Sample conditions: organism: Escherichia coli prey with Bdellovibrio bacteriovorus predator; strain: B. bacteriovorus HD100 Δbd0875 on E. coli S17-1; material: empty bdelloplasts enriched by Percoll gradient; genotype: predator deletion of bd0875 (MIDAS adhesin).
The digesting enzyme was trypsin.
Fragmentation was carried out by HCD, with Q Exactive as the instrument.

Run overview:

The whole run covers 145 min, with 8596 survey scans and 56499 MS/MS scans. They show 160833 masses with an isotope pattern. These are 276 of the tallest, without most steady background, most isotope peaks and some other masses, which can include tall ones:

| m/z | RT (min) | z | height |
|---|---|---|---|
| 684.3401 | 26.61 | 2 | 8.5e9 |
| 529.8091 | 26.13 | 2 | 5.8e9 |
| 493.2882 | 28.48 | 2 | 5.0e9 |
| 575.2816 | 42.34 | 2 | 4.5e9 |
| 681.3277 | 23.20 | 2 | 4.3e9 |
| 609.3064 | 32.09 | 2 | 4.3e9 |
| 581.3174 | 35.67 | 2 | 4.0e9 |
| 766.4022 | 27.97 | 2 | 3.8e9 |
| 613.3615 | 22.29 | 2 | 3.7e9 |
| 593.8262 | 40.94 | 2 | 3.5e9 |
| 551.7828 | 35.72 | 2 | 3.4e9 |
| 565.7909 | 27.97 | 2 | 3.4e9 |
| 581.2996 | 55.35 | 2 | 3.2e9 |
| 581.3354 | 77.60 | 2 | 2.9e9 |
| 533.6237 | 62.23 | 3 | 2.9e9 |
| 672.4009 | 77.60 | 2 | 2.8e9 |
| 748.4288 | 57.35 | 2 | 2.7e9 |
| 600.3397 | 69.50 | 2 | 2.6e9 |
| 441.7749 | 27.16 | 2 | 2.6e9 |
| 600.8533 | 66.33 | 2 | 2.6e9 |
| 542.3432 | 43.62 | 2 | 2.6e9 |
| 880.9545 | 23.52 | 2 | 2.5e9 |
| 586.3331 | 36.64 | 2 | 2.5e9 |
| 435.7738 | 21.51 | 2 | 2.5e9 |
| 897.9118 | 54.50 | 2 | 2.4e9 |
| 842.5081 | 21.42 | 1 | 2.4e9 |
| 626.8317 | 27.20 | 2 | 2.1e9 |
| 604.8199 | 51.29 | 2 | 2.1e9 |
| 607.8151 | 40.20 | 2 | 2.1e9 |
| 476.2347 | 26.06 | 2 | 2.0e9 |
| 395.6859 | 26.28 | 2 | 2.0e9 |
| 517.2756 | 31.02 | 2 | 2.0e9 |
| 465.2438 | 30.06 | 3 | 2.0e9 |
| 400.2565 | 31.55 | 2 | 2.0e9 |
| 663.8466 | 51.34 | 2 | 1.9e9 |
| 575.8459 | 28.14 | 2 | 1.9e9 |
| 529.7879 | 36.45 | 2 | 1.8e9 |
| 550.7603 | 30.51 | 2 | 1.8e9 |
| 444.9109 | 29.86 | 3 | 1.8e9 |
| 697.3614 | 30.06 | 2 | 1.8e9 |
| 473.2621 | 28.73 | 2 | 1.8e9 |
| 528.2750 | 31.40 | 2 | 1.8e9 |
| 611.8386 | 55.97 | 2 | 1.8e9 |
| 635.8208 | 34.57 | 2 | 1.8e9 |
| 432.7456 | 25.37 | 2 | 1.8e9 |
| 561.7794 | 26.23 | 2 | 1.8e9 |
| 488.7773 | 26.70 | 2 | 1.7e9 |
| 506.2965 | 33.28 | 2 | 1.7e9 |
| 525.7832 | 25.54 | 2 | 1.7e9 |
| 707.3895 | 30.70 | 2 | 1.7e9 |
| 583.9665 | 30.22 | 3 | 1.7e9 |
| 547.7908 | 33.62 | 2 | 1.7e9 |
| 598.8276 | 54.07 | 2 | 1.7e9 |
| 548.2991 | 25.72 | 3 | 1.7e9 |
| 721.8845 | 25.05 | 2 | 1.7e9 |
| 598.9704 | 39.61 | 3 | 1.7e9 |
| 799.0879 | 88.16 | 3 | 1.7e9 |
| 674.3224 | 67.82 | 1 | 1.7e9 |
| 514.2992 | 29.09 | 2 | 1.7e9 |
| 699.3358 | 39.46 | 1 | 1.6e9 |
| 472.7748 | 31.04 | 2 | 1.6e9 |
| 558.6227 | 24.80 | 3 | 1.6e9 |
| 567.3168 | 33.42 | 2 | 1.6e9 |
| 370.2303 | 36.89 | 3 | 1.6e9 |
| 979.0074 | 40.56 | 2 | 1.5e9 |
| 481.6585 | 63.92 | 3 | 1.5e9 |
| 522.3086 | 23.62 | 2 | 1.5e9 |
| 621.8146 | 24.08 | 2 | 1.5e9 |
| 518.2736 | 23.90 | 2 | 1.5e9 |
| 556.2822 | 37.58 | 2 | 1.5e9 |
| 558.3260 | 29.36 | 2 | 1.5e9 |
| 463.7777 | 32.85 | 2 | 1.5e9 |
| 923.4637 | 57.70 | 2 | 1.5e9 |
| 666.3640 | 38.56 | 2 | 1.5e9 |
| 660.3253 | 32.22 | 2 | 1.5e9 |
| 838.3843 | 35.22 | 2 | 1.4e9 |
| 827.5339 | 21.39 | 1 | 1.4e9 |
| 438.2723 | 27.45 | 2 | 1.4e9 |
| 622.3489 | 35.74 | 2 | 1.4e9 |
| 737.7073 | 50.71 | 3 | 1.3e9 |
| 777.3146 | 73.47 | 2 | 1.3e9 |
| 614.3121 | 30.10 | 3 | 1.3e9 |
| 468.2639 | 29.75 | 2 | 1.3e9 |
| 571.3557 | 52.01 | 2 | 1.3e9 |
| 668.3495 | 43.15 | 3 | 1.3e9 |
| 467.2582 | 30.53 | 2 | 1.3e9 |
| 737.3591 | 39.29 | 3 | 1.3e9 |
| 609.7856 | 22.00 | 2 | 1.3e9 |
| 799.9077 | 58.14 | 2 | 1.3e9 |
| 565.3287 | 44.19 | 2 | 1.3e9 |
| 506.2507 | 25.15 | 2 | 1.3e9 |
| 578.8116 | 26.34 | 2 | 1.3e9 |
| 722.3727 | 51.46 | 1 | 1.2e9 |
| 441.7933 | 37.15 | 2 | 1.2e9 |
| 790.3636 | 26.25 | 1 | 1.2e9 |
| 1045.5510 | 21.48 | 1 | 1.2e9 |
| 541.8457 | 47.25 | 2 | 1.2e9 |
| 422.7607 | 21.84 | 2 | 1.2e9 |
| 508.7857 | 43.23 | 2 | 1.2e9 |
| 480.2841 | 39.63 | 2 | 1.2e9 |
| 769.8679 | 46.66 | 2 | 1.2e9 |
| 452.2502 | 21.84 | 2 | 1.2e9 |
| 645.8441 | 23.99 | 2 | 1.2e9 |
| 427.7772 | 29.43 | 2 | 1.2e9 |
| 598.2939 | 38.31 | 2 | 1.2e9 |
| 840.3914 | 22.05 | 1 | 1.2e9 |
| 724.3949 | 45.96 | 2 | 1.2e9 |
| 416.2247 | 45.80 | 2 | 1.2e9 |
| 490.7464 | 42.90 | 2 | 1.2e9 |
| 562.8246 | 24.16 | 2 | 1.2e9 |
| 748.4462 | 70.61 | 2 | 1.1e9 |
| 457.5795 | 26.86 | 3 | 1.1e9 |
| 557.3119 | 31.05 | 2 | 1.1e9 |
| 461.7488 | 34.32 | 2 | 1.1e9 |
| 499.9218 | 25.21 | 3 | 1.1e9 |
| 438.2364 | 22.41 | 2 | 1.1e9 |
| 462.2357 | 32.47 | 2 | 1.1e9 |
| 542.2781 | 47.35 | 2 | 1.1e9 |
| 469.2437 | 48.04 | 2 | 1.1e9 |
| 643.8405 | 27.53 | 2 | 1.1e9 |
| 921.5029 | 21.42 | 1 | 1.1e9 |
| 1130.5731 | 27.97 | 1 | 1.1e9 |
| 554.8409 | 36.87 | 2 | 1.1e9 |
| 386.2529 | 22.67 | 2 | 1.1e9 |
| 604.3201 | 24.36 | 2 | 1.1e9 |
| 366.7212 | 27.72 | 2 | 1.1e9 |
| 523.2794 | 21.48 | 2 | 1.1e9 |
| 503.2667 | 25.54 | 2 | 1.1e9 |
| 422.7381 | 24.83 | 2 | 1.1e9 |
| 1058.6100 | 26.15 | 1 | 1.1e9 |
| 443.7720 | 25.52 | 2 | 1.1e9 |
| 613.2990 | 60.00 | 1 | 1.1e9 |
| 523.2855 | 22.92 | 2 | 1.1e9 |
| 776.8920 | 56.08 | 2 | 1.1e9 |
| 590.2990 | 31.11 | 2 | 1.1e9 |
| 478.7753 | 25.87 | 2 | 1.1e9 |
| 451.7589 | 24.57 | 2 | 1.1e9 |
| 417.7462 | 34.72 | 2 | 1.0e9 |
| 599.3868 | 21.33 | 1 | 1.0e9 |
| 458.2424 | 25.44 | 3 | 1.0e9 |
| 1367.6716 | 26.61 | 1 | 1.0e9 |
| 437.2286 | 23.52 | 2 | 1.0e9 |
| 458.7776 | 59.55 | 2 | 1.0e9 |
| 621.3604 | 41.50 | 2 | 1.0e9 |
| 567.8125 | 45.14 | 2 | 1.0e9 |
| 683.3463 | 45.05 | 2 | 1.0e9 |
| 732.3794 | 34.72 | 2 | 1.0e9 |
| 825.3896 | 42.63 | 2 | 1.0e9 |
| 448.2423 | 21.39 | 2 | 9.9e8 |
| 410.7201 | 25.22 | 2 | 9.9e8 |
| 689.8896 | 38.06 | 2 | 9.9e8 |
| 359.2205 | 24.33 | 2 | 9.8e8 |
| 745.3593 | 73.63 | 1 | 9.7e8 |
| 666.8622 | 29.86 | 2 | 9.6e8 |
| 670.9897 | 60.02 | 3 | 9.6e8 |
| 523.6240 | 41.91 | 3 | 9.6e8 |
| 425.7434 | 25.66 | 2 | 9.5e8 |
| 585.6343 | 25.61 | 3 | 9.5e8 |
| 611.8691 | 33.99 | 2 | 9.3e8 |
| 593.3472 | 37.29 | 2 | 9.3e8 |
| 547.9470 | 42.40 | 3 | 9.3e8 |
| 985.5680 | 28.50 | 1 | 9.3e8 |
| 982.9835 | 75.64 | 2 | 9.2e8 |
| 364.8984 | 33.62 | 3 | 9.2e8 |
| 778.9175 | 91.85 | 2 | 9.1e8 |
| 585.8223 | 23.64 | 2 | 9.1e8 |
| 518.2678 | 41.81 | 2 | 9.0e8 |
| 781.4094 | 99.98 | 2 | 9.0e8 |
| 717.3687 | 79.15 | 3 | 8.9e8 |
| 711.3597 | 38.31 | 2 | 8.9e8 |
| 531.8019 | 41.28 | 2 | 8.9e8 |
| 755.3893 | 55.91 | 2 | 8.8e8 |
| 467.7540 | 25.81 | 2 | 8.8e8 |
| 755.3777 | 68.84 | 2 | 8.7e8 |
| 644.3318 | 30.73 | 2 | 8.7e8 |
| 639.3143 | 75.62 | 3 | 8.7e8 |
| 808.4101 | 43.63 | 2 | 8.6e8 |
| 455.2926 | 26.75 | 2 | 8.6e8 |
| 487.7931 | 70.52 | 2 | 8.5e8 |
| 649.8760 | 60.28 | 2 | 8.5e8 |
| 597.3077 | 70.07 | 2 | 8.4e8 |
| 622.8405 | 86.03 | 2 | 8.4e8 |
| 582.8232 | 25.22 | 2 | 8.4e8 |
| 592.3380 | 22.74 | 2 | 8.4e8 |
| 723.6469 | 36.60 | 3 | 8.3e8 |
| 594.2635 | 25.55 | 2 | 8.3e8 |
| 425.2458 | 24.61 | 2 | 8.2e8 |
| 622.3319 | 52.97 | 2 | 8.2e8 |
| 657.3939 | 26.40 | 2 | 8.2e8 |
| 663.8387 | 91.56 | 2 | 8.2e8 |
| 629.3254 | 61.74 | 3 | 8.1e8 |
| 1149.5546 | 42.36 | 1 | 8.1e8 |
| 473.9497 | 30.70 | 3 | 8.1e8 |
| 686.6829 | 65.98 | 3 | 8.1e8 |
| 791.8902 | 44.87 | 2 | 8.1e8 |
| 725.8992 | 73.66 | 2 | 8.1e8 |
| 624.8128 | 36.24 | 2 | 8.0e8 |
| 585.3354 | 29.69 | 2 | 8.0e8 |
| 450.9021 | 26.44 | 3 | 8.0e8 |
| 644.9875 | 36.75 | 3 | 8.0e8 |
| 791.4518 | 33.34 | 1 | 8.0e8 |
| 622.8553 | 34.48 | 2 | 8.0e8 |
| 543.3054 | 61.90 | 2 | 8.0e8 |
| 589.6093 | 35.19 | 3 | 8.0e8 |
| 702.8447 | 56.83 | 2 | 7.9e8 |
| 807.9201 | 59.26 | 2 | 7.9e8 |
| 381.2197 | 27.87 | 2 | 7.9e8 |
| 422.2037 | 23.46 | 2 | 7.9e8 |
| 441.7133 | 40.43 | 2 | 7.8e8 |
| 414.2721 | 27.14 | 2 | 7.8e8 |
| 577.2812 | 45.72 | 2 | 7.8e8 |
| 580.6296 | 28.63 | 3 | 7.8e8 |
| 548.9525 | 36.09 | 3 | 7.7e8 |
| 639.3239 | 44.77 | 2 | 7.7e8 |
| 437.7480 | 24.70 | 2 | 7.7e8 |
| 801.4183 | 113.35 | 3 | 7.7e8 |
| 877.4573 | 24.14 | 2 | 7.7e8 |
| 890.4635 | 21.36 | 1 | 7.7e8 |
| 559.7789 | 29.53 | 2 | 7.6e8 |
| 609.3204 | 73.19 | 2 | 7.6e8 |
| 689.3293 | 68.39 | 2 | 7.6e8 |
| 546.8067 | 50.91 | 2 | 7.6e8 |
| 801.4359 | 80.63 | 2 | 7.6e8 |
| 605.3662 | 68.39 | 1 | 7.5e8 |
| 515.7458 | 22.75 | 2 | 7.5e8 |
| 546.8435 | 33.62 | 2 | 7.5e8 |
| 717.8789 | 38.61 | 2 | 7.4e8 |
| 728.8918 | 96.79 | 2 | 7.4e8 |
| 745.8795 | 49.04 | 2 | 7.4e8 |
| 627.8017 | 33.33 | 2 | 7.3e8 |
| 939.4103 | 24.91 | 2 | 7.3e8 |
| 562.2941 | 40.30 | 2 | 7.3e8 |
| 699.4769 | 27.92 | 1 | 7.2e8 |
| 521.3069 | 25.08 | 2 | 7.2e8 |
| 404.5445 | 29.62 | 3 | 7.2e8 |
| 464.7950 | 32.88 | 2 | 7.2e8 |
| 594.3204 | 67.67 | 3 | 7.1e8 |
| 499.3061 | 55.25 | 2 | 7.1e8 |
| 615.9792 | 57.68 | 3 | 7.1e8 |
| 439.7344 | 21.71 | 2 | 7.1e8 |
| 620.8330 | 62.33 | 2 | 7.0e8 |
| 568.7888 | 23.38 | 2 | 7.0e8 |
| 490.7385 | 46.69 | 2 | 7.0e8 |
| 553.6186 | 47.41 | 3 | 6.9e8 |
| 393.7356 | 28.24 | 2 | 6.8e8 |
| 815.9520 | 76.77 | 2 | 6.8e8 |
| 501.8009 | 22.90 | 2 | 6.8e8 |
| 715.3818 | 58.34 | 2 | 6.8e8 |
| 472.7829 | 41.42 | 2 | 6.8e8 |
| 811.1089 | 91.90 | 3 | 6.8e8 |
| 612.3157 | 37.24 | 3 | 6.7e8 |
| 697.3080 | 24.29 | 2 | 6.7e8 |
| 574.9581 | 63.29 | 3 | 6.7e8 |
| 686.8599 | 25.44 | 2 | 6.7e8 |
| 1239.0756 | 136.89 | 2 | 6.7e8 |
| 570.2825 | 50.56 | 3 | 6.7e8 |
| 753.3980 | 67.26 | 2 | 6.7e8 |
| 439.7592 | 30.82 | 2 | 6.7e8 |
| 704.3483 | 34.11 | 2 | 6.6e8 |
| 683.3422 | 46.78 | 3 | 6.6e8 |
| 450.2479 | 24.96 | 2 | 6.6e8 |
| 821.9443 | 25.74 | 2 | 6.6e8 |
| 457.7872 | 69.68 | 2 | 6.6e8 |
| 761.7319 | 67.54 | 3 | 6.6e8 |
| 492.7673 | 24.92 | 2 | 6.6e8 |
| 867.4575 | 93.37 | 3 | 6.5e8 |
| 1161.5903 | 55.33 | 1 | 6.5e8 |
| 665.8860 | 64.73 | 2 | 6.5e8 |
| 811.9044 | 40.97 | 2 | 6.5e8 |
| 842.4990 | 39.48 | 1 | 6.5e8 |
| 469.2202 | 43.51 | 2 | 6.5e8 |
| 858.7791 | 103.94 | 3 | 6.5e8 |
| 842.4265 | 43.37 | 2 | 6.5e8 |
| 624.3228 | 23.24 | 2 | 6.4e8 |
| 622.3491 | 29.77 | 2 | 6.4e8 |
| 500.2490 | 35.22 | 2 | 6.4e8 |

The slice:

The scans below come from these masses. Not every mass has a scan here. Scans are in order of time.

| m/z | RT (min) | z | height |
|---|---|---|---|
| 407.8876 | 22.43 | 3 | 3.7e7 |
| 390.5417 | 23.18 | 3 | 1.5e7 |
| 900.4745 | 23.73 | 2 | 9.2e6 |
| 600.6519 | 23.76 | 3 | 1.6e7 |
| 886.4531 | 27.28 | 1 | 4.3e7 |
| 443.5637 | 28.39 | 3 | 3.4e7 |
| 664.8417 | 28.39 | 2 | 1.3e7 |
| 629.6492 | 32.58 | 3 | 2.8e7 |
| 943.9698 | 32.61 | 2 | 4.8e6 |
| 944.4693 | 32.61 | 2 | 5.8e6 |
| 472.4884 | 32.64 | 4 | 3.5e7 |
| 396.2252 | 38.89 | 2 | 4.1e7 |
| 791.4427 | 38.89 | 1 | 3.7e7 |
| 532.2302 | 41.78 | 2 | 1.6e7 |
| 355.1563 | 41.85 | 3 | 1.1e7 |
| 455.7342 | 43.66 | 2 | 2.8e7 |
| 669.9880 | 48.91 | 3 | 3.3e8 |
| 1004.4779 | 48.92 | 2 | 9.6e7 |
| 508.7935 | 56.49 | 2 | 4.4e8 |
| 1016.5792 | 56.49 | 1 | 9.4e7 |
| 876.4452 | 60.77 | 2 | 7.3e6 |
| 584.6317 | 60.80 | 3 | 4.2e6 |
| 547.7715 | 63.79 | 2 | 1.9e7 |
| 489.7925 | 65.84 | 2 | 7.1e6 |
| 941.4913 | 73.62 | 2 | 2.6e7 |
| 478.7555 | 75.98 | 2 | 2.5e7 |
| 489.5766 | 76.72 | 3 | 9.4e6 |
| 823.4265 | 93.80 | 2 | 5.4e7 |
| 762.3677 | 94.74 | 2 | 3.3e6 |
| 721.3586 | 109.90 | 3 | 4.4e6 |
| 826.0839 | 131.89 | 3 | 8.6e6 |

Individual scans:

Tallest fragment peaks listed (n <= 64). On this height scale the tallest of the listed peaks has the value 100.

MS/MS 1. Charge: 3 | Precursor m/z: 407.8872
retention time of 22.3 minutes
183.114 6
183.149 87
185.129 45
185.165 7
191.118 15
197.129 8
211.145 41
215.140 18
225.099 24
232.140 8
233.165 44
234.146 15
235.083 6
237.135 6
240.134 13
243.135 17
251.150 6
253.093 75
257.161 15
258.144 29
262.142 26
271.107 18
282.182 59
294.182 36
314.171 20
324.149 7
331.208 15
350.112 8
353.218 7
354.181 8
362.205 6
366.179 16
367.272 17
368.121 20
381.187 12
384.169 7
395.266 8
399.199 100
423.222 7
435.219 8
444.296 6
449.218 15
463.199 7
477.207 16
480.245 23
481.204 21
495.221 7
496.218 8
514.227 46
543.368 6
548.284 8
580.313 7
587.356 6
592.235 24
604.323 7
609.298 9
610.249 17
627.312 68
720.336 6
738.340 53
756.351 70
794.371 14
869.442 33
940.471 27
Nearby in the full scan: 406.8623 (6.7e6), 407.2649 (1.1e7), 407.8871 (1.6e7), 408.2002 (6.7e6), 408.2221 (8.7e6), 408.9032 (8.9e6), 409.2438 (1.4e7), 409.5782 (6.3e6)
Annotation:
ion	m/z
y(2) +DK	262.142
y(3) +H	399.199
y(4) +D	514.227
y(5) +L	627.312
y(6) +E	756.351
y(7) +I	869.442
y(7)++	435.219
y(8) +A	940.471
b(3) +APL	282.182
b(4) +A	353.218
y(3)-H2O	381.187
y(4)-H2O	496.218
y(5)-H2O	609.298
y(6)-H2O	738.340
int AIE	314.171
int LDH	366.179
int DHD	368.121
int PLAI	395.266
int LDHD	481.204
int ELDH	495.221
Match: APLAIELDHDK
Confidence in the match: 99%

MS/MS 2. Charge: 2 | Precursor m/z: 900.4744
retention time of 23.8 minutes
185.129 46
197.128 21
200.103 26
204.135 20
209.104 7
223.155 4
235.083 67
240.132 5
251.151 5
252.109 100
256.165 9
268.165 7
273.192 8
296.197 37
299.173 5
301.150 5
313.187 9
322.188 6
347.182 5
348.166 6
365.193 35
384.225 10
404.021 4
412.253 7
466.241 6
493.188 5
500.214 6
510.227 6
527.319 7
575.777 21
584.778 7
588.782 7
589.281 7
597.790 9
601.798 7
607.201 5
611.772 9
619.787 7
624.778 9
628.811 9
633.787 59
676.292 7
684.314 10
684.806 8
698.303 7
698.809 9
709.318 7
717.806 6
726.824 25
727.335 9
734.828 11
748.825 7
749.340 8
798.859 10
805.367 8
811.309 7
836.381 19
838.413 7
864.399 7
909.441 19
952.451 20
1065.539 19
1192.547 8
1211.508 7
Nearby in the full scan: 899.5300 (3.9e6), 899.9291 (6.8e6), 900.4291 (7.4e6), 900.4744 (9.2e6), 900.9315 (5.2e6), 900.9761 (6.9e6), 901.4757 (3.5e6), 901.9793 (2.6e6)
Annotation:
ion	m/z
y(5)	527.319
b(2) +NH	252.109
b(3) +L	365.193
b(4) +T	466.241
b(9)	952.451
b(10) +L	1065.539
b(11)++ +H	601.798
y(3)-H2O	313.187
y(4)-H2O	412.253
b(2)-NH3	235.083
b(3)-H2O	347.182
b(3)-NH3	348.166
int APV	268.165
int PVV	296.197
int TQA	301.150
int ALH	322.188
Match: NHLTGETQALHAPVVVN
Confidence in the match: 90%

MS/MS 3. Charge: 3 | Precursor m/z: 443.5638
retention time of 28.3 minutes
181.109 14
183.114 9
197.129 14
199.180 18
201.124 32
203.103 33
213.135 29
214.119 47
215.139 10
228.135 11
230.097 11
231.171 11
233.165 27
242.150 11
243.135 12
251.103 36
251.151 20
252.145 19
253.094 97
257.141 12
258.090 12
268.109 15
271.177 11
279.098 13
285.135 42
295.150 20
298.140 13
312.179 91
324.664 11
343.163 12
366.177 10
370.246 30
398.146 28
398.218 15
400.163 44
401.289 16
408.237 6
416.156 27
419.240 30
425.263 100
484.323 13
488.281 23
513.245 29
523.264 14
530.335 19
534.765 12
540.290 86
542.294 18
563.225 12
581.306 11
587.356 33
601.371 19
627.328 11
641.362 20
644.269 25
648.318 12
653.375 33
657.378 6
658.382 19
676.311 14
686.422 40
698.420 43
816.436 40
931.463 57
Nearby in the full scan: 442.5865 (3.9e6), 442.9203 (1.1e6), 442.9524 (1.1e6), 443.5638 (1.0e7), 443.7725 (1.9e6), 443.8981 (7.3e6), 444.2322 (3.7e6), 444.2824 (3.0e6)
Annotation:
ion	m/z
y(2) +HR	312.179
y(3) +L	425.263
y(3)++	213.135
y(4) +D	540.290
y(5) +L	653.375
y(6) +Y	816.436
y(7) +D	931.463
y(8)++ +H	534.765
b(3) +LFH	398.218
b(4) +D	513.245
b(5) +Y	676.311
y(2)-NH3	295.150
y(3)-NH3	408.237
y(4)-NH3	523.264
a(2)	233.165
a(5)	648.318
int DLH	366.177
int FHD	400.163
int HDY	416.156
int FHDY	563.225
Match: LFHDYLDLHR
Confidence in the match: 99%

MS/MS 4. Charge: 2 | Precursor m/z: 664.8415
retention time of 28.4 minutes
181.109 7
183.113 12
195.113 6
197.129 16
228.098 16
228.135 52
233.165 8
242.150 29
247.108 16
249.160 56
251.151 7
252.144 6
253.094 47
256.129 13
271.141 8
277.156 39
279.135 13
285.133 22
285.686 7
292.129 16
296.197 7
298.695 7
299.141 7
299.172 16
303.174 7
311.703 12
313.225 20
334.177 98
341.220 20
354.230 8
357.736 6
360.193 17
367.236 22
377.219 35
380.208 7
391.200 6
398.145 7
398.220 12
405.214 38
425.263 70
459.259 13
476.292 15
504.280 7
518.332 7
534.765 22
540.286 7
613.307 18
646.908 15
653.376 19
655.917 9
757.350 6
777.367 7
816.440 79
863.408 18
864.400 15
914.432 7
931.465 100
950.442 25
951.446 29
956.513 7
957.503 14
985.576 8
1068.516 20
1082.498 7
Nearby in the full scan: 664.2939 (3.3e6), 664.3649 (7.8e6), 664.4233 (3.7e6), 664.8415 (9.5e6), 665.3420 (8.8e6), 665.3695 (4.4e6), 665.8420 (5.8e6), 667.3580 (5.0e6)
The same neutral mass as scan 3, in a different charge state and at about the same time. The peaks in common include that scan's b(3), y(3), y(4), y(5), y(6), y(7) and y(8)++.
Annotation:
ion	m/z
y(3) +LHR	425.263
y(4) +D	540.286
y(5) +L	653.376
y(6) +Y	816.440
y(7) +D	931.465
y(8) +H	1068.516
y(8)++	534.765
b(3) +LFH	398.220
y(7)-NH3	914.432
b(3)-H2O	380.208
a(2)	233.165
Match: LFHDYLDLHR
Confidence in the match: 99%

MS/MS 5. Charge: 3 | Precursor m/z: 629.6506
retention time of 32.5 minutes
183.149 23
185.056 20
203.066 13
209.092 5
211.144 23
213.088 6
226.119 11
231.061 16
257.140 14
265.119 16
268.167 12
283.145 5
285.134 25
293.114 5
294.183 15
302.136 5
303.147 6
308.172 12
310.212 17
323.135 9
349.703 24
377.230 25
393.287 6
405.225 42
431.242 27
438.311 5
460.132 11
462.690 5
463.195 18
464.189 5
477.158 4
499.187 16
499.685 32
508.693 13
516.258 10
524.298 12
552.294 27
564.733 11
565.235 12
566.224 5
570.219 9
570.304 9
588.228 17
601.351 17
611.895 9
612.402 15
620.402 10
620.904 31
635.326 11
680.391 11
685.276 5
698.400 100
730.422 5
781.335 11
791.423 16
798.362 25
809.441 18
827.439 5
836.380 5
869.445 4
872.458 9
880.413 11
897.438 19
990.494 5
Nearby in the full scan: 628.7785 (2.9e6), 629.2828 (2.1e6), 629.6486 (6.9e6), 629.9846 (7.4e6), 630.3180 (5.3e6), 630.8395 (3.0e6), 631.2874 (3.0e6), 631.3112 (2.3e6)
Annotation:
ion	m/z
y(2) +FK	294.183
y(3) +H	431.242
y(5) +GL	601.351
y(6) +P	698.400
y(6)++	349.703
y(7) +E	827.439
y(8) +Y	990.494
b(2) +DD	231.061
b(4) +DN	460.132
b(5) +K	588.228
b(6) +P	685.276
b(7) +L	798.362
b(8) +V	897.438
y(7)-H2O	809.441
y(7)-H2O++	405.225
b(5)-H2O	570.219
b(7)-NH3	781.335
b(8)-NH3	880.413
a(2)	203.066
int PL-CO	183.149
int PL	211.144
int HF-CO	257.140
int YE-CO	265.119
int PGL	268.167
int HF	285.134
int YE	293.114
int GLH	308.172
int PLV	310.212
int KPLV	438.311
int PGLHF	552.294
Match: DDDNKPLVYEPGLHFK
Confidence in the match: 99%

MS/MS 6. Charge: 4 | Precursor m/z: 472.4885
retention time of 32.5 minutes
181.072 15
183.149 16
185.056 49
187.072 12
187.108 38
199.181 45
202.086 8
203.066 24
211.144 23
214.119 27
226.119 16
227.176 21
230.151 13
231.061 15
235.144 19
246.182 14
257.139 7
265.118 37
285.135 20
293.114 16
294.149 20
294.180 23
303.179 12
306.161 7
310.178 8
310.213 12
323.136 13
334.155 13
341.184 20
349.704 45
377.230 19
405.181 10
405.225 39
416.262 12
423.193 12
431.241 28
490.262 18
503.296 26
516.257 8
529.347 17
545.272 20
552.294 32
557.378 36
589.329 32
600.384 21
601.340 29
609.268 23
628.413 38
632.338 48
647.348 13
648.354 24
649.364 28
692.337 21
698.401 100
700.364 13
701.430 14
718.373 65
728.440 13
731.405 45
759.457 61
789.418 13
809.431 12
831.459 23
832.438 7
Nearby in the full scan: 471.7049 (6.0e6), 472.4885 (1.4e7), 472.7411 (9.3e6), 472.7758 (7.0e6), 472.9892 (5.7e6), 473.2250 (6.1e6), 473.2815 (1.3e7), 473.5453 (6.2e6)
The same neutral mass as scan 5, in a different charge state and at about the same time. Recurring here: that scan's b(2), y(2), y(3), y(5), y(6) and y(6)++.
Annotation:
ion	m/z
y(2) +FK	294.180
y(3) +H	431.241
y(5) +GL	601.340
y(6) +P	698.401
y(6)++	349.704
b(2) +DD	231.061
y(6)-NH3++	341.184
y(7)-H2O	809.431
y(7)-H2O++	405.225
a(2)	203.066
int PLV	310.213
int PGLHF	552.294
Match: DDDNKPLVYEPGLHFK
Confidence in the match: 90%

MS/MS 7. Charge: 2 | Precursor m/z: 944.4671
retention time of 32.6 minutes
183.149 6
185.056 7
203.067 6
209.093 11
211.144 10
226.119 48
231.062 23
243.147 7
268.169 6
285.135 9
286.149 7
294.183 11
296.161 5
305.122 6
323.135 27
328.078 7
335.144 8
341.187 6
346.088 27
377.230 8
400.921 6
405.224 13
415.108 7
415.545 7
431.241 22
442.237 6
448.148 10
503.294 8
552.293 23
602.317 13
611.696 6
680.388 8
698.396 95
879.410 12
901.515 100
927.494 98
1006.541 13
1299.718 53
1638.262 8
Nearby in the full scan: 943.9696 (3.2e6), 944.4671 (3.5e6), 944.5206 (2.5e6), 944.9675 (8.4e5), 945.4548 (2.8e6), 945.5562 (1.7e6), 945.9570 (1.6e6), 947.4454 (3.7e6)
Annotation:
ion	m/z
y(2) +FK	294.183
y(3) +H	431.241
y(6) +PGL	698.396
y(11)	1299.718
b(2) +DD	231.062
b(3) +D	346.088
b(3)-H2O	328.078
b(8)-H2O	879.410
a(2)	203.067
int PGL	268.169
int PGLH	405.224
int PGLHF	552.293
int PLVYE	602.317
Match: DDDNKPLVYEPGLHFK picked at isotope +1
Confidence in the match: 85%

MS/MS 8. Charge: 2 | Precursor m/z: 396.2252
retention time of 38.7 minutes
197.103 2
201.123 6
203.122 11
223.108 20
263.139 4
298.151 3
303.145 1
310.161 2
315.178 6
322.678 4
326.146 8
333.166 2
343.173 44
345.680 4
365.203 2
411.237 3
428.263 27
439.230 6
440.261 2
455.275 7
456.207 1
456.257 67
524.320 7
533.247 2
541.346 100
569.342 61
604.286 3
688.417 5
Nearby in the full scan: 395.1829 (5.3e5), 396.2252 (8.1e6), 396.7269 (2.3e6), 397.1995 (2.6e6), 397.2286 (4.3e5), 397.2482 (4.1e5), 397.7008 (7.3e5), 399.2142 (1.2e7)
Annotation:
ion	m/z
y(2) +FG	223.108
b(3) +RGE	343.173
b(4) +L	456.257
b(5) +L	569.342
b(2)-NH3	197.103
b(3)-NH3	326.146
b(4)-NH3	439.230
a(3)	315.178
a(4)	428.263
a(5)	541.346
Match: RGELLFG
Confidence in the match: 85%

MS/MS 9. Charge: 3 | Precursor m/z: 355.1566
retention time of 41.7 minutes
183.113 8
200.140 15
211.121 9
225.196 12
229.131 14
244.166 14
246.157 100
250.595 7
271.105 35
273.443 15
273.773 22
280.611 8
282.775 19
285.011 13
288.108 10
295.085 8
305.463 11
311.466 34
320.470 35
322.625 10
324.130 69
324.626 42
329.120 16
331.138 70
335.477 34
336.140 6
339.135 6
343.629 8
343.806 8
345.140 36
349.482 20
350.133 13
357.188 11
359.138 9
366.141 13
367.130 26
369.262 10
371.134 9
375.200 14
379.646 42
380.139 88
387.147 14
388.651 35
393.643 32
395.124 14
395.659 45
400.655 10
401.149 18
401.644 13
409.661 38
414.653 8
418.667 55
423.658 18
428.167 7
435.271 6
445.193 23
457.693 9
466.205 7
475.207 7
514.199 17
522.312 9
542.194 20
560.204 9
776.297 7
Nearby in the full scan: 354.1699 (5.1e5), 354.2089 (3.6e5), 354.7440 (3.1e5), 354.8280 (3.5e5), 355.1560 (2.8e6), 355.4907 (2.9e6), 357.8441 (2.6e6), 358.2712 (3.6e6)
Annotation:
ion	m/z
y(2) +AR	246.157
y(3) +E	375.200
y(6)++ +E[Cation:Ca]FF	418.667
y(7)++ +I	475.207
b(3) +NIE[Cation:Ca]	395.124
b(4) +F	542.194
y(2)-NH3	229.131
y(3)-H2O	357.188
y(6)-H2O++	409.661
y(7)-H2O++	466.205
a(2)	200.140
a(3)	367.130
a(4)	514.199
parent-NH3+++	349.482
Match: NIEFFEAR plus a calcium ion in place of two protons (+37.947 Da), site not determined
Confidence in the match: 90%

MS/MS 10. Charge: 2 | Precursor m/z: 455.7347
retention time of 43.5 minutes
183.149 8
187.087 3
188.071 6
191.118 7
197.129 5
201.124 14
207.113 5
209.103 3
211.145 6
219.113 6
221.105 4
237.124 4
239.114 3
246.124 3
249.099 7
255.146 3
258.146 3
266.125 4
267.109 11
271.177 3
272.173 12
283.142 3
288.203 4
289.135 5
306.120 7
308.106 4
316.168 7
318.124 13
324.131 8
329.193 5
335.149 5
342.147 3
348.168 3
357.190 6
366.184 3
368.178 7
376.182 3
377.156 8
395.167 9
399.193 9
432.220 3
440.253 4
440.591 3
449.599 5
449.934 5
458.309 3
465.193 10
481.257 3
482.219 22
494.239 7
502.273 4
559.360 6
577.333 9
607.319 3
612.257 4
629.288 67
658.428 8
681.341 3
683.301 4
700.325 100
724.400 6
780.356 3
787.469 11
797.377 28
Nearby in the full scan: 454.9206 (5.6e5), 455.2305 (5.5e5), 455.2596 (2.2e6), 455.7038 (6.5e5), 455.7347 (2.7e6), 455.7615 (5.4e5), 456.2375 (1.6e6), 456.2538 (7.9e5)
Annotation:
ion	m/z
y(2) +C[Carbamidomethyl]R	335.149
y(3) +F	482.219
y(4) +F	629.288
y(5) +A	700.325
y(6) +P	797.377
y(6)++	399.193
b(2) +LP	211.145
y(2)-NH3	318.124
y(3)-NH3	465.193
y(4)-NH3	612.257
y(5)-NH3	683.301
y(6)-NH3	780.356
a(2)	183.149
int AF-CO	191.118
int AF	219.113
int FC[Carbamidomethyl]	308.106
int PAF	316.168
int AFF	366.184
Match: LPAFFC[Carbamidomethyl]R
Confidence in the match: 99%

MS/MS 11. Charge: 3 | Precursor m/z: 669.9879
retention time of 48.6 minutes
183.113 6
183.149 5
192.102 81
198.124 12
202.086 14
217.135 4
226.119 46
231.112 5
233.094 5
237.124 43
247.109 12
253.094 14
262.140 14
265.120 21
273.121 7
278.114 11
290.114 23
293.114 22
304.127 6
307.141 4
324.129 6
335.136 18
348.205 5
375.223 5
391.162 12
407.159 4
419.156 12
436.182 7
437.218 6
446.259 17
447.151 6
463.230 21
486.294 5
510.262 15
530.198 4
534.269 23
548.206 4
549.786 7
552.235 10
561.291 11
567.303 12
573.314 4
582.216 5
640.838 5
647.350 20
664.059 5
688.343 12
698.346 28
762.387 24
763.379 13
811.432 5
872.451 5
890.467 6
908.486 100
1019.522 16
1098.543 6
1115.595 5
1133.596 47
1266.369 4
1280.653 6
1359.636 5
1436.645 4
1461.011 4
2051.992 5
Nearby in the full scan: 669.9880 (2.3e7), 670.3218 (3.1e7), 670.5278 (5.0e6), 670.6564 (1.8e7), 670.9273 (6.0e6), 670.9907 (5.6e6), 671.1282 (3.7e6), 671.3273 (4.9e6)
Annotation:
ion	m/z
y(2) +DK	262.140
y(3) +L	375.223
y(4) +A	446.259
y(5) +D	561.291
y(6) +H	698.346
y(7) +L	811.432
y(8) +P	908.486
y(10) +PQ	1133.596
y(10)++	567.303
y(11) +F	1280.653
y(11)++	640.838
b(2) +YT	265.120
b(4) +GN	436.182
y(8)-H2O	890.467
y(9)-NH3	1019.522
y(9)-NH3++	510.262
y(10)-H2O	1115.595
b(2)-H2O	247.109
b(3)-H2O	304.127
b(4)-NH3	419.156
b(5)-NH3	582.216
a(2)	237.124
int PQ-CO	198.124
int PQ	226.119
int HD	253.094
int TGN	273.121
int NY	278.114
int YE	293.114
int HDA	324.129
int GNY	335.136
int PLH	348.205
int NYE	407.159
int LHDA	437.218
int PLHD	463.230
int PLHDA	534.269
int PQPLH	573.314
int PLHDAL	647.350
int PQPLHD	688.343
Match: YTGNYEFPQPLHDALDK
Confidence in the match: 99%

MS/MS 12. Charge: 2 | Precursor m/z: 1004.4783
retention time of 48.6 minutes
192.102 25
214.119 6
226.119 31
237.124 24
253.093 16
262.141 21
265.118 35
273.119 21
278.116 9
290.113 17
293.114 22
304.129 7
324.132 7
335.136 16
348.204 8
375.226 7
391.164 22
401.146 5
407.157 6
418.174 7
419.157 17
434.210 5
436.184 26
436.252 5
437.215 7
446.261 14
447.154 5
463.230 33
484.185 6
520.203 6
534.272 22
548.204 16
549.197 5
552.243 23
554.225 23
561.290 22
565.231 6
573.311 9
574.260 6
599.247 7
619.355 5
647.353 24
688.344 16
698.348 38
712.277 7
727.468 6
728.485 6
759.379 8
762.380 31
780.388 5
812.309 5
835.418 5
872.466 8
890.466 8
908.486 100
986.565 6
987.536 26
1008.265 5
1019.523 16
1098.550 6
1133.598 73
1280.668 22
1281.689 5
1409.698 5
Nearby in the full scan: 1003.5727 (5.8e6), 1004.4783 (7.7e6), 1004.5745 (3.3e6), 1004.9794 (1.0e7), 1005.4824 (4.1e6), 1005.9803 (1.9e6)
The same neutral mass as scan 11, at another charge and at about the same time. Recurring here: that scan's y(2), y(3), y(4), y(5), y(6), y(8), y(10) and y(11).
Annotation:
ion	m/z
y(2) +DK	262.141
y(3) +L	375.226
y(4) +A	446.261
y(5) +D	561.290
y(6) +H	698.348
y(8) +PL	908.486
y(10) +PQ	1133.598
y(11) +F	1280.668
y(12) +E	1409.698
b(2) +YT	265.118
b(4) +GN	436.184
b(5) +Y	599.247
y(9)-NH3	1019.523
b(3)-H2O	304.129
b(4)-H2O	418.174
b(4)-NH3	419.157
a(2)	237.124
int PQ	226.119
int HD	253.093
int TGN	273.119
int NY	278.116
int YE	293.114
int HDA	324.132
int GNY	335.136
int PLH	348.204
int NYE	407.157
int LHDA	437.215
int PLHD	463.230
int PLHDA	534.272
int NYEF	554.225
int PQPLH	573.311
int PLHDAL	647.353
int PQPLHD	688.344
Match: YTGNYEFPQPLHDALDK
Confidence in the match: 99%

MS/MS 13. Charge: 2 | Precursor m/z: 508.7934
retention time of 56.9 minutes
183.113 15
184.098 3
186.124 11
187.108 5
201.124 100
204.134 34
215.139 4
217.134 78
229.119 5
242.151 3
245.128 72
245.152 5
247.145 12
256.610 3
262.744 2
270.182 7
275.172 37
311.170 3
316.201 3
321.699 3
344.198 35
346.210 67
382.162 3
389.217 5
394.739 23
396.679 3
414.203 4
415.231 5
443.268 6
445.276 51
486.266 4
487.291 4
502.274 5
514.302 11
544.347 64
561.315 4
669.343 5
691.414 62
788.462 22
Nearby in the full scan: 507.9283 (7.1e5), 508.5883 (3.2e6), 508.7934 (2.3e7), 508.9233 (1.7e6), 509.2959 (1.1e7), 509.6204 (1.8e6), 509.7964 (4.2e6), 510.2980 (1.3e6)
Annotation:
ion	m/z
y(2) +GK	204.134
y(3) +A	275.172
y(4) +A	346.210
y(5) +V	445.276
y(6) +V	544.347
y(7) +F	691.414
y(8) +P	788.462
y(8)++	394.739
b(2) +DL	229.119
y(2)-H2O	186.124
y(2)-NH3	187.108
a(2)	201.124
int PF-CO	217.134
int VAA	242.151
int PF	245.128
int FV	247.145
int VVA	270.182
int PFV	344.198
int PFVV	443.268
int PFVVA	514.302
Match: DLPFVVAAGK
Confidence in the match: 99%

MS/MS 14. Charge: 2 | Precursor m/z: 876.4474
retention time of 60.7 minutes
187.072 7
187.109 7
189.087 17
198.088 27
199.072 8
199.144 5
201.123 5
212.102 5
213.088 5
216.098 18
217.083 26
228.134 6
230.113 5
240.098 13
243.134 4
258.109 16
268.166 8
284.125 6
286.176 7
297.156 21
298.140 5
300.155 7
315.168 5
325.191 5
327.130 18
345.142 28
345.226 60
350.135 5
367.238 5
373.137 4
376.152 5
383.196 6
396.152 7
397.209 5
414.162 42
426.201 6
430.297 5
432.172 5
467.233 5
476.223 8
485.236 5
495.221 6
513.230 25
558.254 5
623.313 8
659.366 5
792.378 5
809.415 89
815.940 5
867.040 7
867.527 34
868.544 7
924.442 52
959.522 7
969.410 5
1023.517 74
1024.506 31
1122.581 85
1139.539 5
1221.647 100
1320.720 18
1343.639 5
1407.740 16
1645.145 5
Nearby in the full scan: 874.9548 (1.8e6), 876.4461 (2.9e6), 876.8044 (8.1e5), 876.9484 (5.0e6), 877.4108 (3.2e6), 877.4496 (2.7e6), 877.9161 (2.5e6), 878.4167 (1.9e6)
Annotation:
ion	m/z
y(3) +AVR	345.226
y(5) +YD	623.313
y(7) +SV	809.415
y(8) +D	924.442
y(9) +V	1023.517
y(10) +V	1122.581
y(11) +V	1221.647
y(12) +V	1320.720
y(13) +S	1407.740
b(2) +SE	217.083
b(3) +Q	345.142
b(4) +S	432.172
y(7)-NH3	792.378
b(2)-H2O	199.072
b(3)-H2O	327.130
b(4)-H2O	414.162
b(5)-H2O	513.230
a(2)	189.087
int DA	187.072
int SV	187.109
int QS-H2O	198.088
int VV	199.144
int QS	216.098
int EQ-CO	230.113
int EQ-H2O	240.098
int EQ	258.109
int SVV-H2O	268.166
int SVV	286.176
int QSV-H2O	297.156
int QSV	315.168
int YDA	350.135
Match: SEQSVVVVDSVYDAVR
Confidence in the match: 99%

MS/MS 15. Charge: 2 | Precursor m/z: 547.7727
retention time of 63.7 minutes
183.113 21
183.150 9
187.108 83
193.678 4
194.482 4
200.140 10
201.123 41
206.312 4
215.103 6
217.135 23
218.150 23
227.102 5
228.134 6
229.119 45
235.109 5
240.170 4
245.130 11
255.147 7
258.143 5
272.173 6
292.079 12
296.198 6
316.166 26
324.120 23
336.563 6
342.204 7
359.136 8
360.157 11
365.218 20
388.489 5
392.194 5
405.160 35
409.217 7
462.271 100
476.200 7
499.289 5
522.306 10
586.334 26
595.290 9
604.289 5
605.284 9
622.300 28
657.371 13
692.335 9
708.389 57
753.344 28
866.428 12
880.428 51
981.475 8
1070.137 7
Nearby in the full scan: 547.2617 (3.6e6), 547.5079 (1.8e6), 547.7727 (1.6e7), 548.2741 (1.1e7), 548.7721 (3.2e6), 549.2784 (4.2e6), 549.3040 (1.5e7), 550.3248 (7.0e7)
Annotation:
ion	m/z
y(2) +AK	218.150
y(3) +F	365.218
y(4) +P	462.271
y(5) +C[Carbamidomethyl]	622.300
y(6) +M	753.344
y(7) +L	866.428
b(2) +ID	229.119
b(3) +L	342.204
y(2)-H2O	200.140
a(2)	201.123
int PFA	316.166
int DLM	360.157
int LMC[Carbamidomethyl]	405.160
int C[Carbamidomethyl]PFA	476.200
Match: IDLMC[Carbamidomethyl]PFAK
Confidence in the match: 99%

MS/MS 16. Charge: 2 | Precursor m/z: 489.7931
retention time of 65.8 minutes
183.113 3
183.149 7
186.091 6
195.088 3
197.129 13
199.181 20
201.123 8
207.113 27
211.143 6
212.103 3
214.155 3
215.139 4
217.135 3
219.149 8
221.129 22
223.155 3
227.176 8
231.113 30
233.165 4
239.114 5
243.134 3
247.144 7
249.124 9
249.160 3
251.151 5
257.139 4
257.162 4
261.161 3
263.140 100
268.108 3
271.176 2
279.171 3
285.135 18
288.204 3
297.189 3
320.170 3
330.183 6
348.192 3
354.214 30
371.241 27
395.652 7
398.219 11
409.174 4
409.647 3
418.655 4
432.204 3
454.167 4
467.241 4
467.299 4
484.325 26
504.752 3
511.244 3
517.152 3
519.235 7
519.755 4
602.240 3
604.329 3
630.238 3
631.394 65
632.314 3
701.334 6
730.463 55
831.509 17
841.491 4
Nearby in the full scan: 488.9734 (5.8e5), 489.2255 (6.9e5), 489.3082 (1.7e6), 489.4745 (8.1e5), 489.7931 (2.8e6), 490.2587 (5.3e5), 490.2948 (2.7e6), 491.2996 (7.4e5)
Annotation:
ion	m/z
y(3) +PVR	371.241
y(4) +L	484.325
y(5) +F	631.394
y(6) +V	730.463
y(7) +T	831.509
b(2) +FT	249.124
b(3) +V	348.192
y(2)-NH3	257.162
y(3)-NH3	354.214
y(4)-NH3	467.299
b(2)-H2O	231.113
b(3)-H2O	330.183
a(2)	221.129
int TV-H2O	183.113
int LP-CO	183.149
int PV	197.129
int TV	201.123
int LP	211.143
int VF-CO	219.149
int FL-CO	233.165
int VF	247.144
int FL	261.161
Match: FTVFLPVR
Confidence in the match: 99%

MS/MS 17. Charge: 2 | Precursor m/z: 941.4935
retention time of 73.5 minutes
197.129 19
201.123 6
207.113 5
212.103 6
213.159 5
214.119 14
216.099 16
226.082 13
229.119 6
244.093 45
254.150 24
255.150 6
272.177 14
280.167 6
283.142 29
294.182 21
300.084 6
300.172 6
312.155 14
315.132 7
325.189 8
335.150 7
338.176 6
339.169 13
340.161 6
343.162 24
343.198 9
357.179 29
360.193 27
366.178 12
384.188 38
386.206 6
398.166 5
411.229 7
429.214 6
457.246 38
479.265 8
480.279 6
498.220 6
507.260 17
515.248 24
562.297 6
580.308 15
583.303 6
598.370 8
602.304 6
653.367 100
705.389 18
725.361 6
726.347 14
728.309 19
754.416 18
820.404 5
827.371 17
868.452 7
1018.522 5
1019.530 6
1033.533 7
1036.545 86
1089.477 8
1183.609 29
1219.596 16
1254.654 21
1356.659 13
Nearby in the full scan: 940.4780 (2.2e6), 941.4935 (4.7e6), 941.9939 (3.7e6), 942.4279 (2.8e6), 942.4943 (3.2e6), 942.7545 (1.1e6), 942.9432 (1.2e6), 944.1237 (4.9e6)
Annotation:
ion	m/z
y(2) +FK	294.182
y(3) +Y	457.246
y(5) +PV	653.367
y(6) +T	754.416
y(7) +N	868.452
y(9) +PA	1036.545
y(10) +F	1183.609
y(11) +A	1254.654
b(4)	386.206
b(5) +E	515.248
y(9)-NH3	1019.530
y(10)-H2O++	583.303
b(3)-H2O	254.150
b(5)-NH3	498.220
int PAN	283.142
int NEI-H2O	339.169
int VNE	343.162
int NEI	357.179
int PVY	360.193
int PANT	384.188
int PVYF	507.260
int PANTPV	580.308
Match: ATVNEIAFPANTPVYFK
Confidence in the match: 99%

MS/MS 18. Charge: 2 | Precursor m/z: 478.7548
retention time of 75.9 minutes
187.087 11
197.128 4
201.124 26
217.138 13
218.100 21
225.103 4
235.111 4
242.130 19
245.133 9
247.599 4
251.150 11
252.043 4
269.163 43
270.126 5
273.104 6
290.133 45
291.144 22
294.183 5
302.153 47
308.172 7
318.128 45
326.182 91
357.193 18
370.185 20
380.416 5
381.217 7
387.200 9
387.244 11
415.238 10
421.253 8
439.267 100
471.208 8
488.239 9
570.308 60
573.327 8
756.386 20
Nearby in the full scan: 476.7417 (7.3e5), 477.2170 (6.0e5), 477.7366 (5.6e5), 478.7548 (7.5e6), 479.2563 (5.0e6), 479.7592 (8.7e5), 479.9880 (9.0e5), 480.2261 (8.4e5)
Annotation:
ion	m/z
y(2) +LH	269.163
y(3) +G	326.182
y(4) +I	439.267
y(5) +M	570.308
y(6) +W	756.386
b(2) +SI	201.124
b(3) +W	387.200
y(2)-H2O	251.150
y(3)-H2O	308.172
y(4)-H2O	421.253
int MI-CO	217.138
int MI	245.133
int WM-CO	290.133
int MIG	302.153
int WM	318.128
int MIGL	415.238
Match: SIWMIGLH
Confidence in the match: 99%

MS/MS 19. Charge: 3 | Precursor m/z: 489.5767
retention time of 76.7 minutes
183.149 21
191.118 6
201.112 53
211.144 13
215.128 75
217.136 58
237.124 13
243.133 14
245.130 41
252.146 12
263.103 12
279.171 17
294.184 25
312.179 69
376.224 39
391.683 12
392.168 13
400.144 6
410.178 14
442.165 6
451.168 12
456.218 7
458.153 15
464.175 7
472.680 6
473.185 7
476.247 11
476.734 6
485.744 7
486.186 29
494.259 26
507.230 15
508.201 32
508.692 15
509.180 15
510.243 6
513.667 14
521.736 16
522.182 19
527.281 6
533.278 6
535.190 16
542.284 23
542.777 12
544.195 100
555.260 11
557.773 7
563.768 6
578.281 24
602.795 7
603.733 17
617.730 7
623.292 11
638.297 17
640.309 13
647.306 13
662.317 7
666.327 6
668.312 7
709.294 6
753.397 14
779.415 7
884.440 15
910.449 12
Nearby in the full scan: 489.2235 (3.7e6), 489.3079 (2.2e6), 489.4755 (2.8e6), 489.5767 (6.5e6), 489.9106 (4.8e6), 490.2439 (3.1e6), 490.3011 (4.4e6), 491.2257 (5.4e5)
Annotation: no ion series assigned
Match: no reliable match

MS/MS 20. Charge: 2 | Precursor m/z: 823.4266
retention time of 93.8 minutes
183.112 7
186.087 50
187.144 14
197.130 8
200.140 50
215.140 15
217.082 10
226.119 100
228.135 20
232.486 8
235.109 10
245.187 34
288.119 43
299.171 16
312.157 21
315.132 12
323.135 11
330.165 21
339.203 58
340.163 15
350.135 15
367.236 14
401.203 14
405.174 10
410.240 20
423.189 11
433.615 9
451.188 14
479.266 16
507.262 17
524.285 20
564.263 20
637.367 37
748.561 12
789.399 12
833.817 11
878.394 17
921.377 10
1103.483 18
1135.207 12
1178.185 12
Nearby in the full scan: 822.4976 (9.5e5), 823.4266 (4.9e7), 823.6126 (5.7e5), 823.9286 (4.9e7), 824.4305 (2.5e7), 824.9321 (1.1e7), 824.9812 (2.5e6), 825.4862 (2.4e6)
Annotation:
ion	m/z
y(2) +LL	245.187
b(2) +IT	215.140
b(3) +D	330.165
b(4) +A	401.203
b(5) +Y	564.263
b(8) +AEN	878.394
b(10) +PQ	1103.483
b(2)-H2O	197.130
b(3)-H2O	312.157
a(2)	187.144
int TDA	288.119
int IAN	299.171
int AEN	315.132
int PQI	339.203
int NPQ	340.163
int DAY	350.135
int PQIA	410.240
int PQIAN	524.285
int PQIANL	637.367
Match: ITDAYAENPQIANLL
Confidence in the match: 99%

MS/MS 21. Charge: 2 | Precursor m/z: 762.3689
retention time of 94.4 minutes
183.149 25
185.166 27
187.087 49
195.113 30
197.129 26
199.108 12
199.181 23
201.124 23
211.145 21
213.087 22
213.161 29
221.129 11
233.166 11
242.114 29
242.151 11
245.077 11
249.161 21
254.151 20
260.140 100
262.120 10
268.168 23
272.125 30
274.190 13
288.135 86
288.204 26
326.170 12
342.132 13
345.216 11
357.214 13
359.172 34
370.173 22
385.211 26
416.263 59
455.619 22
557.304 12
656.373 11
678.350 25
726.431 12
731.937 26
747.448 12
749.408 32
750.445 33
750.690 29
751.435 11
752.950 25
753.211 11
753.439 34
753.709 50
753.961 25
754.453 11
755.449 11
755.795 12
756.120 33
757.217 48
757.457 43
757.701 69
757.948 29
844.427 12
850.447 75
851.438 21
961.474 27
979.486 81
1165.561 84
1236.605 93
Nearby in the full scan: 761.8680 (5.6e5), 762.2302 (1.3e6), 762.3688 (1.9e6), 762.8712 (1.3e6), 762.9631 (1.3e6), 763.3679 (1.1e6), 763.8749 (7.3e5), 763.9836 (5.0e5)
Annotation:
ion	m/z
y(2) +IR	288.204
y(3) +Q	416.263
y(7)	850.447
y(8) +E	979.486
y(9) +W	1165.561
y(10) +A	1236.605
b(2) +TW	288.135
b(3) +A	359.172
y(8)-H2O	961.474
a(2)	260.140
Match: TWAWETAFDQIR
Confidence in the match: 99%

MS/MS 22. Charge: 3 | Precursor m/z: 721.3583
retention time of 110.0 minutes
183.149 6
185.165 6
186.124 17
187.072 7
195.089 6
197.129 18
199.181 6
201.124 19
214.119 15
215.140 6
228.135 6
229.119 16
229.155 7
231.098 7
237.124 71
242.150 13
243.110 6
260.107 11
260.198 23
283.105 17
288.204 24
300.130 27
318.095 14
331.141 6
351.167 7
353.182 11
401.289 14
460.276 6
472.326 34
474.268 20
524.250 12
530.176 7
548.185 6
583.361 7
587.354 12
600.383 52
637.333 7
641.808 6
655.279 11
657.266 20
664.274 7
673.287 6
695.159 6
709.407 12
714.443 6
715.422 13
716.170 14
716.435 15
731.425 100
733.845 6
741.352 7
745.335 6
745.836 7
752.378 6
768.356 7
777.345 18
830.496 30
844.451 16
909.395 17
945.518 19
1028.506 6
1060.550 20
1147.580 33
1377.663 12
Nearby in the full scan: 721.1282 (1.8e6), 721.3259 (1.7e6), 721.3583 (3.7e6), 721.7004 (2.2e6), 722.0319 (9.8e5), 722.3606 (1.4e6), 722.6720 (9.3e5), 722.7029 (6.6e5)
Annotation:
ion	m/z
y(2) +IR	288.204
y(3) +L	401.289
y(4) +A	472.326
y(5) +Q	600.383
y(6) +M	731.425
y(7) +V	830.496
y(8) +D	945.518
y(9) +D	1060.550
y(10) +S	1147.580
y(12) +TE	1377.663
b(3) +GNQ	300.130
y(5)-NH3	583.361
b(3)-NH3	283.105
b(5)-NH3	524.250
b(6)-NH3	637.333
int TE	231.098
int QL	242.150
int NQ	243.110
int MQ	260.107
int SDD	318.095
Match: GNQLQLMTESDDVMQALIR
Confidence in the match: 99%

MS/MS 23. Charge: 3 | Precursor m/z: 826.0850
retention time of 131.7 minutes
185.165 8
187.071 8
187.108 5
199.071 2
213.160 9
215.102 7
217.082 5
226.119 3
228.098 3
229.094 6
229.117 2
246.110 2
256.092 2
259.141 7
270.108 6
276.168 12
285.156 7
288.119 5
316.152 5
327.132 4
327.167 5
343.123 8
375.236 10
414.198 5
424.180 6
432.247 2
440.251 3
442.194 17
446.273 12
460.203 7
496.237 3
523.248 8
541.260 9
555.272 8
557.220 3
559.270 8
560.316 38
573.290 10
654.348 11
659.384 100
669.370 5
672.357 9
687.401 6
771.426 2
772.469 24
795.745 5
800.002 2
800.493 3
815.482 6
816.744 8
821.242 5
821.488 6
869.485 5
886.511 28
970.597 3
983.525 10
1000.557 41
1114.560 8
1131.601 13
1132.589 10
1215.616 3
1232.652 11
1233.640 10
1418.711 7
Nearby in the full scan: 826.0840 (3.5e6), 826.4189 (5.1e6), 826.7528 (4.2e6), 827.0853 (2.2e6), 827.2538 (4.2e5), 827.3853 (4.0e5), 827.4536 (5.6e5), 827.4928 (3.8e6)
Annotation:
ion	m/z
y(2) +TR	276.168
y(3) +V	375.236
y(4) +A	446.273
y(5) +N	560.316
y(6) +V	659.384
y(7) +I	772.469
y(8) +N	886.511
y(9) +N	1000.557
y(10) +M	1131.601
y(11) +T	1232.652
y(13) +GE	1418.711
b(2) +VD	215.102
b(3) +T	316.152
b(5) +GS	460.203
b(6) +V	559.270
b(7) +L	672.357
b(8) +V	771.426
y(2)-NH3	259.141
y(8)-NH3	869.485
y(9)-NH3	983.525
y(10)-NH3	1114.560
y(11)-NH3	1215.616
b(5)-H2O	442.194
b(6)-H2O	541.260
b(7)-H2O	654.348
a(2)	187.108
int VL-CO	185.165
int GE	187.071
int DT-H2O	199.071
int VL	213.160
int DT	217.082
int TGS-H2O	228.098
int NN	229.094
int VE	229.117
int TGS	246.110
int ESA-H2O	270.108
int VNA	285.156
int ESA	288.119
Match: VDTGSVLVESAGETMNNIVNAVTR
Confidence in the match: 99%

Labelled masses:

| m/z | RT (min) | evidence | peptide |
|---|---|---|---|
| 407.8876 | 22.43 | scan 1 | APLAIELDHDK |
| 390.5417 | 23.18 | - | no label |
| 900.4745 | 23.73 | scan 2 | NHLTGETQALHAPVVVN |
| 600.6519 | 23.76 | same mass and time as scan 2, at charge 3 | NHLTGETQALHAPVVVN |
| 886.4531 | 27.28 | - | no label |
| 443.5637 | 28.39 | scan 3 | LFHDYLDLHR |
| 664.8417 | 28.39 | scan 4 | LFHDYLDLHR |
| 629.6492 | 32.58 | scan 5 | DDDNKPLVYEPGLHFK |
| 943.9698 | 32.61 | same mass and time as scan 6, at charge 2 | DDDNKPLVYEPGLHFK |
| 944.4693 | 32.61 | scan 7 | DDDNKPLVYEPGLHFK picked at isotope +1 |
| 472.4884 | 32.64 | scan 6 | DDDNKPLVYEPGLHFK |
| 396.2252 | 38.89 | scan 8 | RGELLFG |
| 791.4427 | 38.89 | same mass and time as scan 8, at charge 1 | RGELLFG |
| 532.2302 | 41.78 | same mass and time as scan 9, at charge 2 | NIEFFEAR, carrying a calcium ion in place of two protons (+37.947 Da) at an undetermined site |
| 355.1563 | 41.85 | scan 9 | NIEFFEAR + a calcium ion in place of two protons (+37.947 Da) (site open) |
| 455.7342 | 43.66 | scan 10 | LPAFFC[Carbamidomethyl]R |
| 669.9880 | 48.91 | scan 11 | YTGNYEFPQPLHDALDK |
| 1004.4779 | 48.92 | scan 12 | YTGNYEFPQPLHDALDK |
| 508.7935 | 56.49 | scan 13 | DLPFVVAAGK |
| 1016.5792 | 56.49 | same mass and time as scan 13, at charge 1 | DLPFVVAAGK |
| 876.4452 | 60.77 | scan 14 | SEQSVVVVDSVYDAVR |
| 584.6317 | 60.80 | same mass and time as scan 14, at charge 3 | SEQSVVVVDSVYDAVR |
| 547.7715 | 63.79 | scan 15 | IDLMC[Carbamidomethyl]PFAK |
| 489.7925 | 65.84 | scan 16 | FTVFLPVR |
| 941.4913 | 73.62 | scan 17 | ATVNEIAFPANTPVYFK |
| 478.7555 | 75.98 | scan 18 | SIWMIGLH |
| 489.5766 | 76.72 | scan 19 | no label |
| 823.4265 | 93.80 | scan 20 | ITDAYAENPQIANLL |
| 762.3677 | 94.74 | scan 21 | TWAWETAFDQIR |
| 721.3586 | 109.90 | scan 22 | GNQLQLMTESDDVMQALIR |
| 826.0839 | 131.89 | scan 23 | VDTGSVLVESAGETMNNIVNAVTR |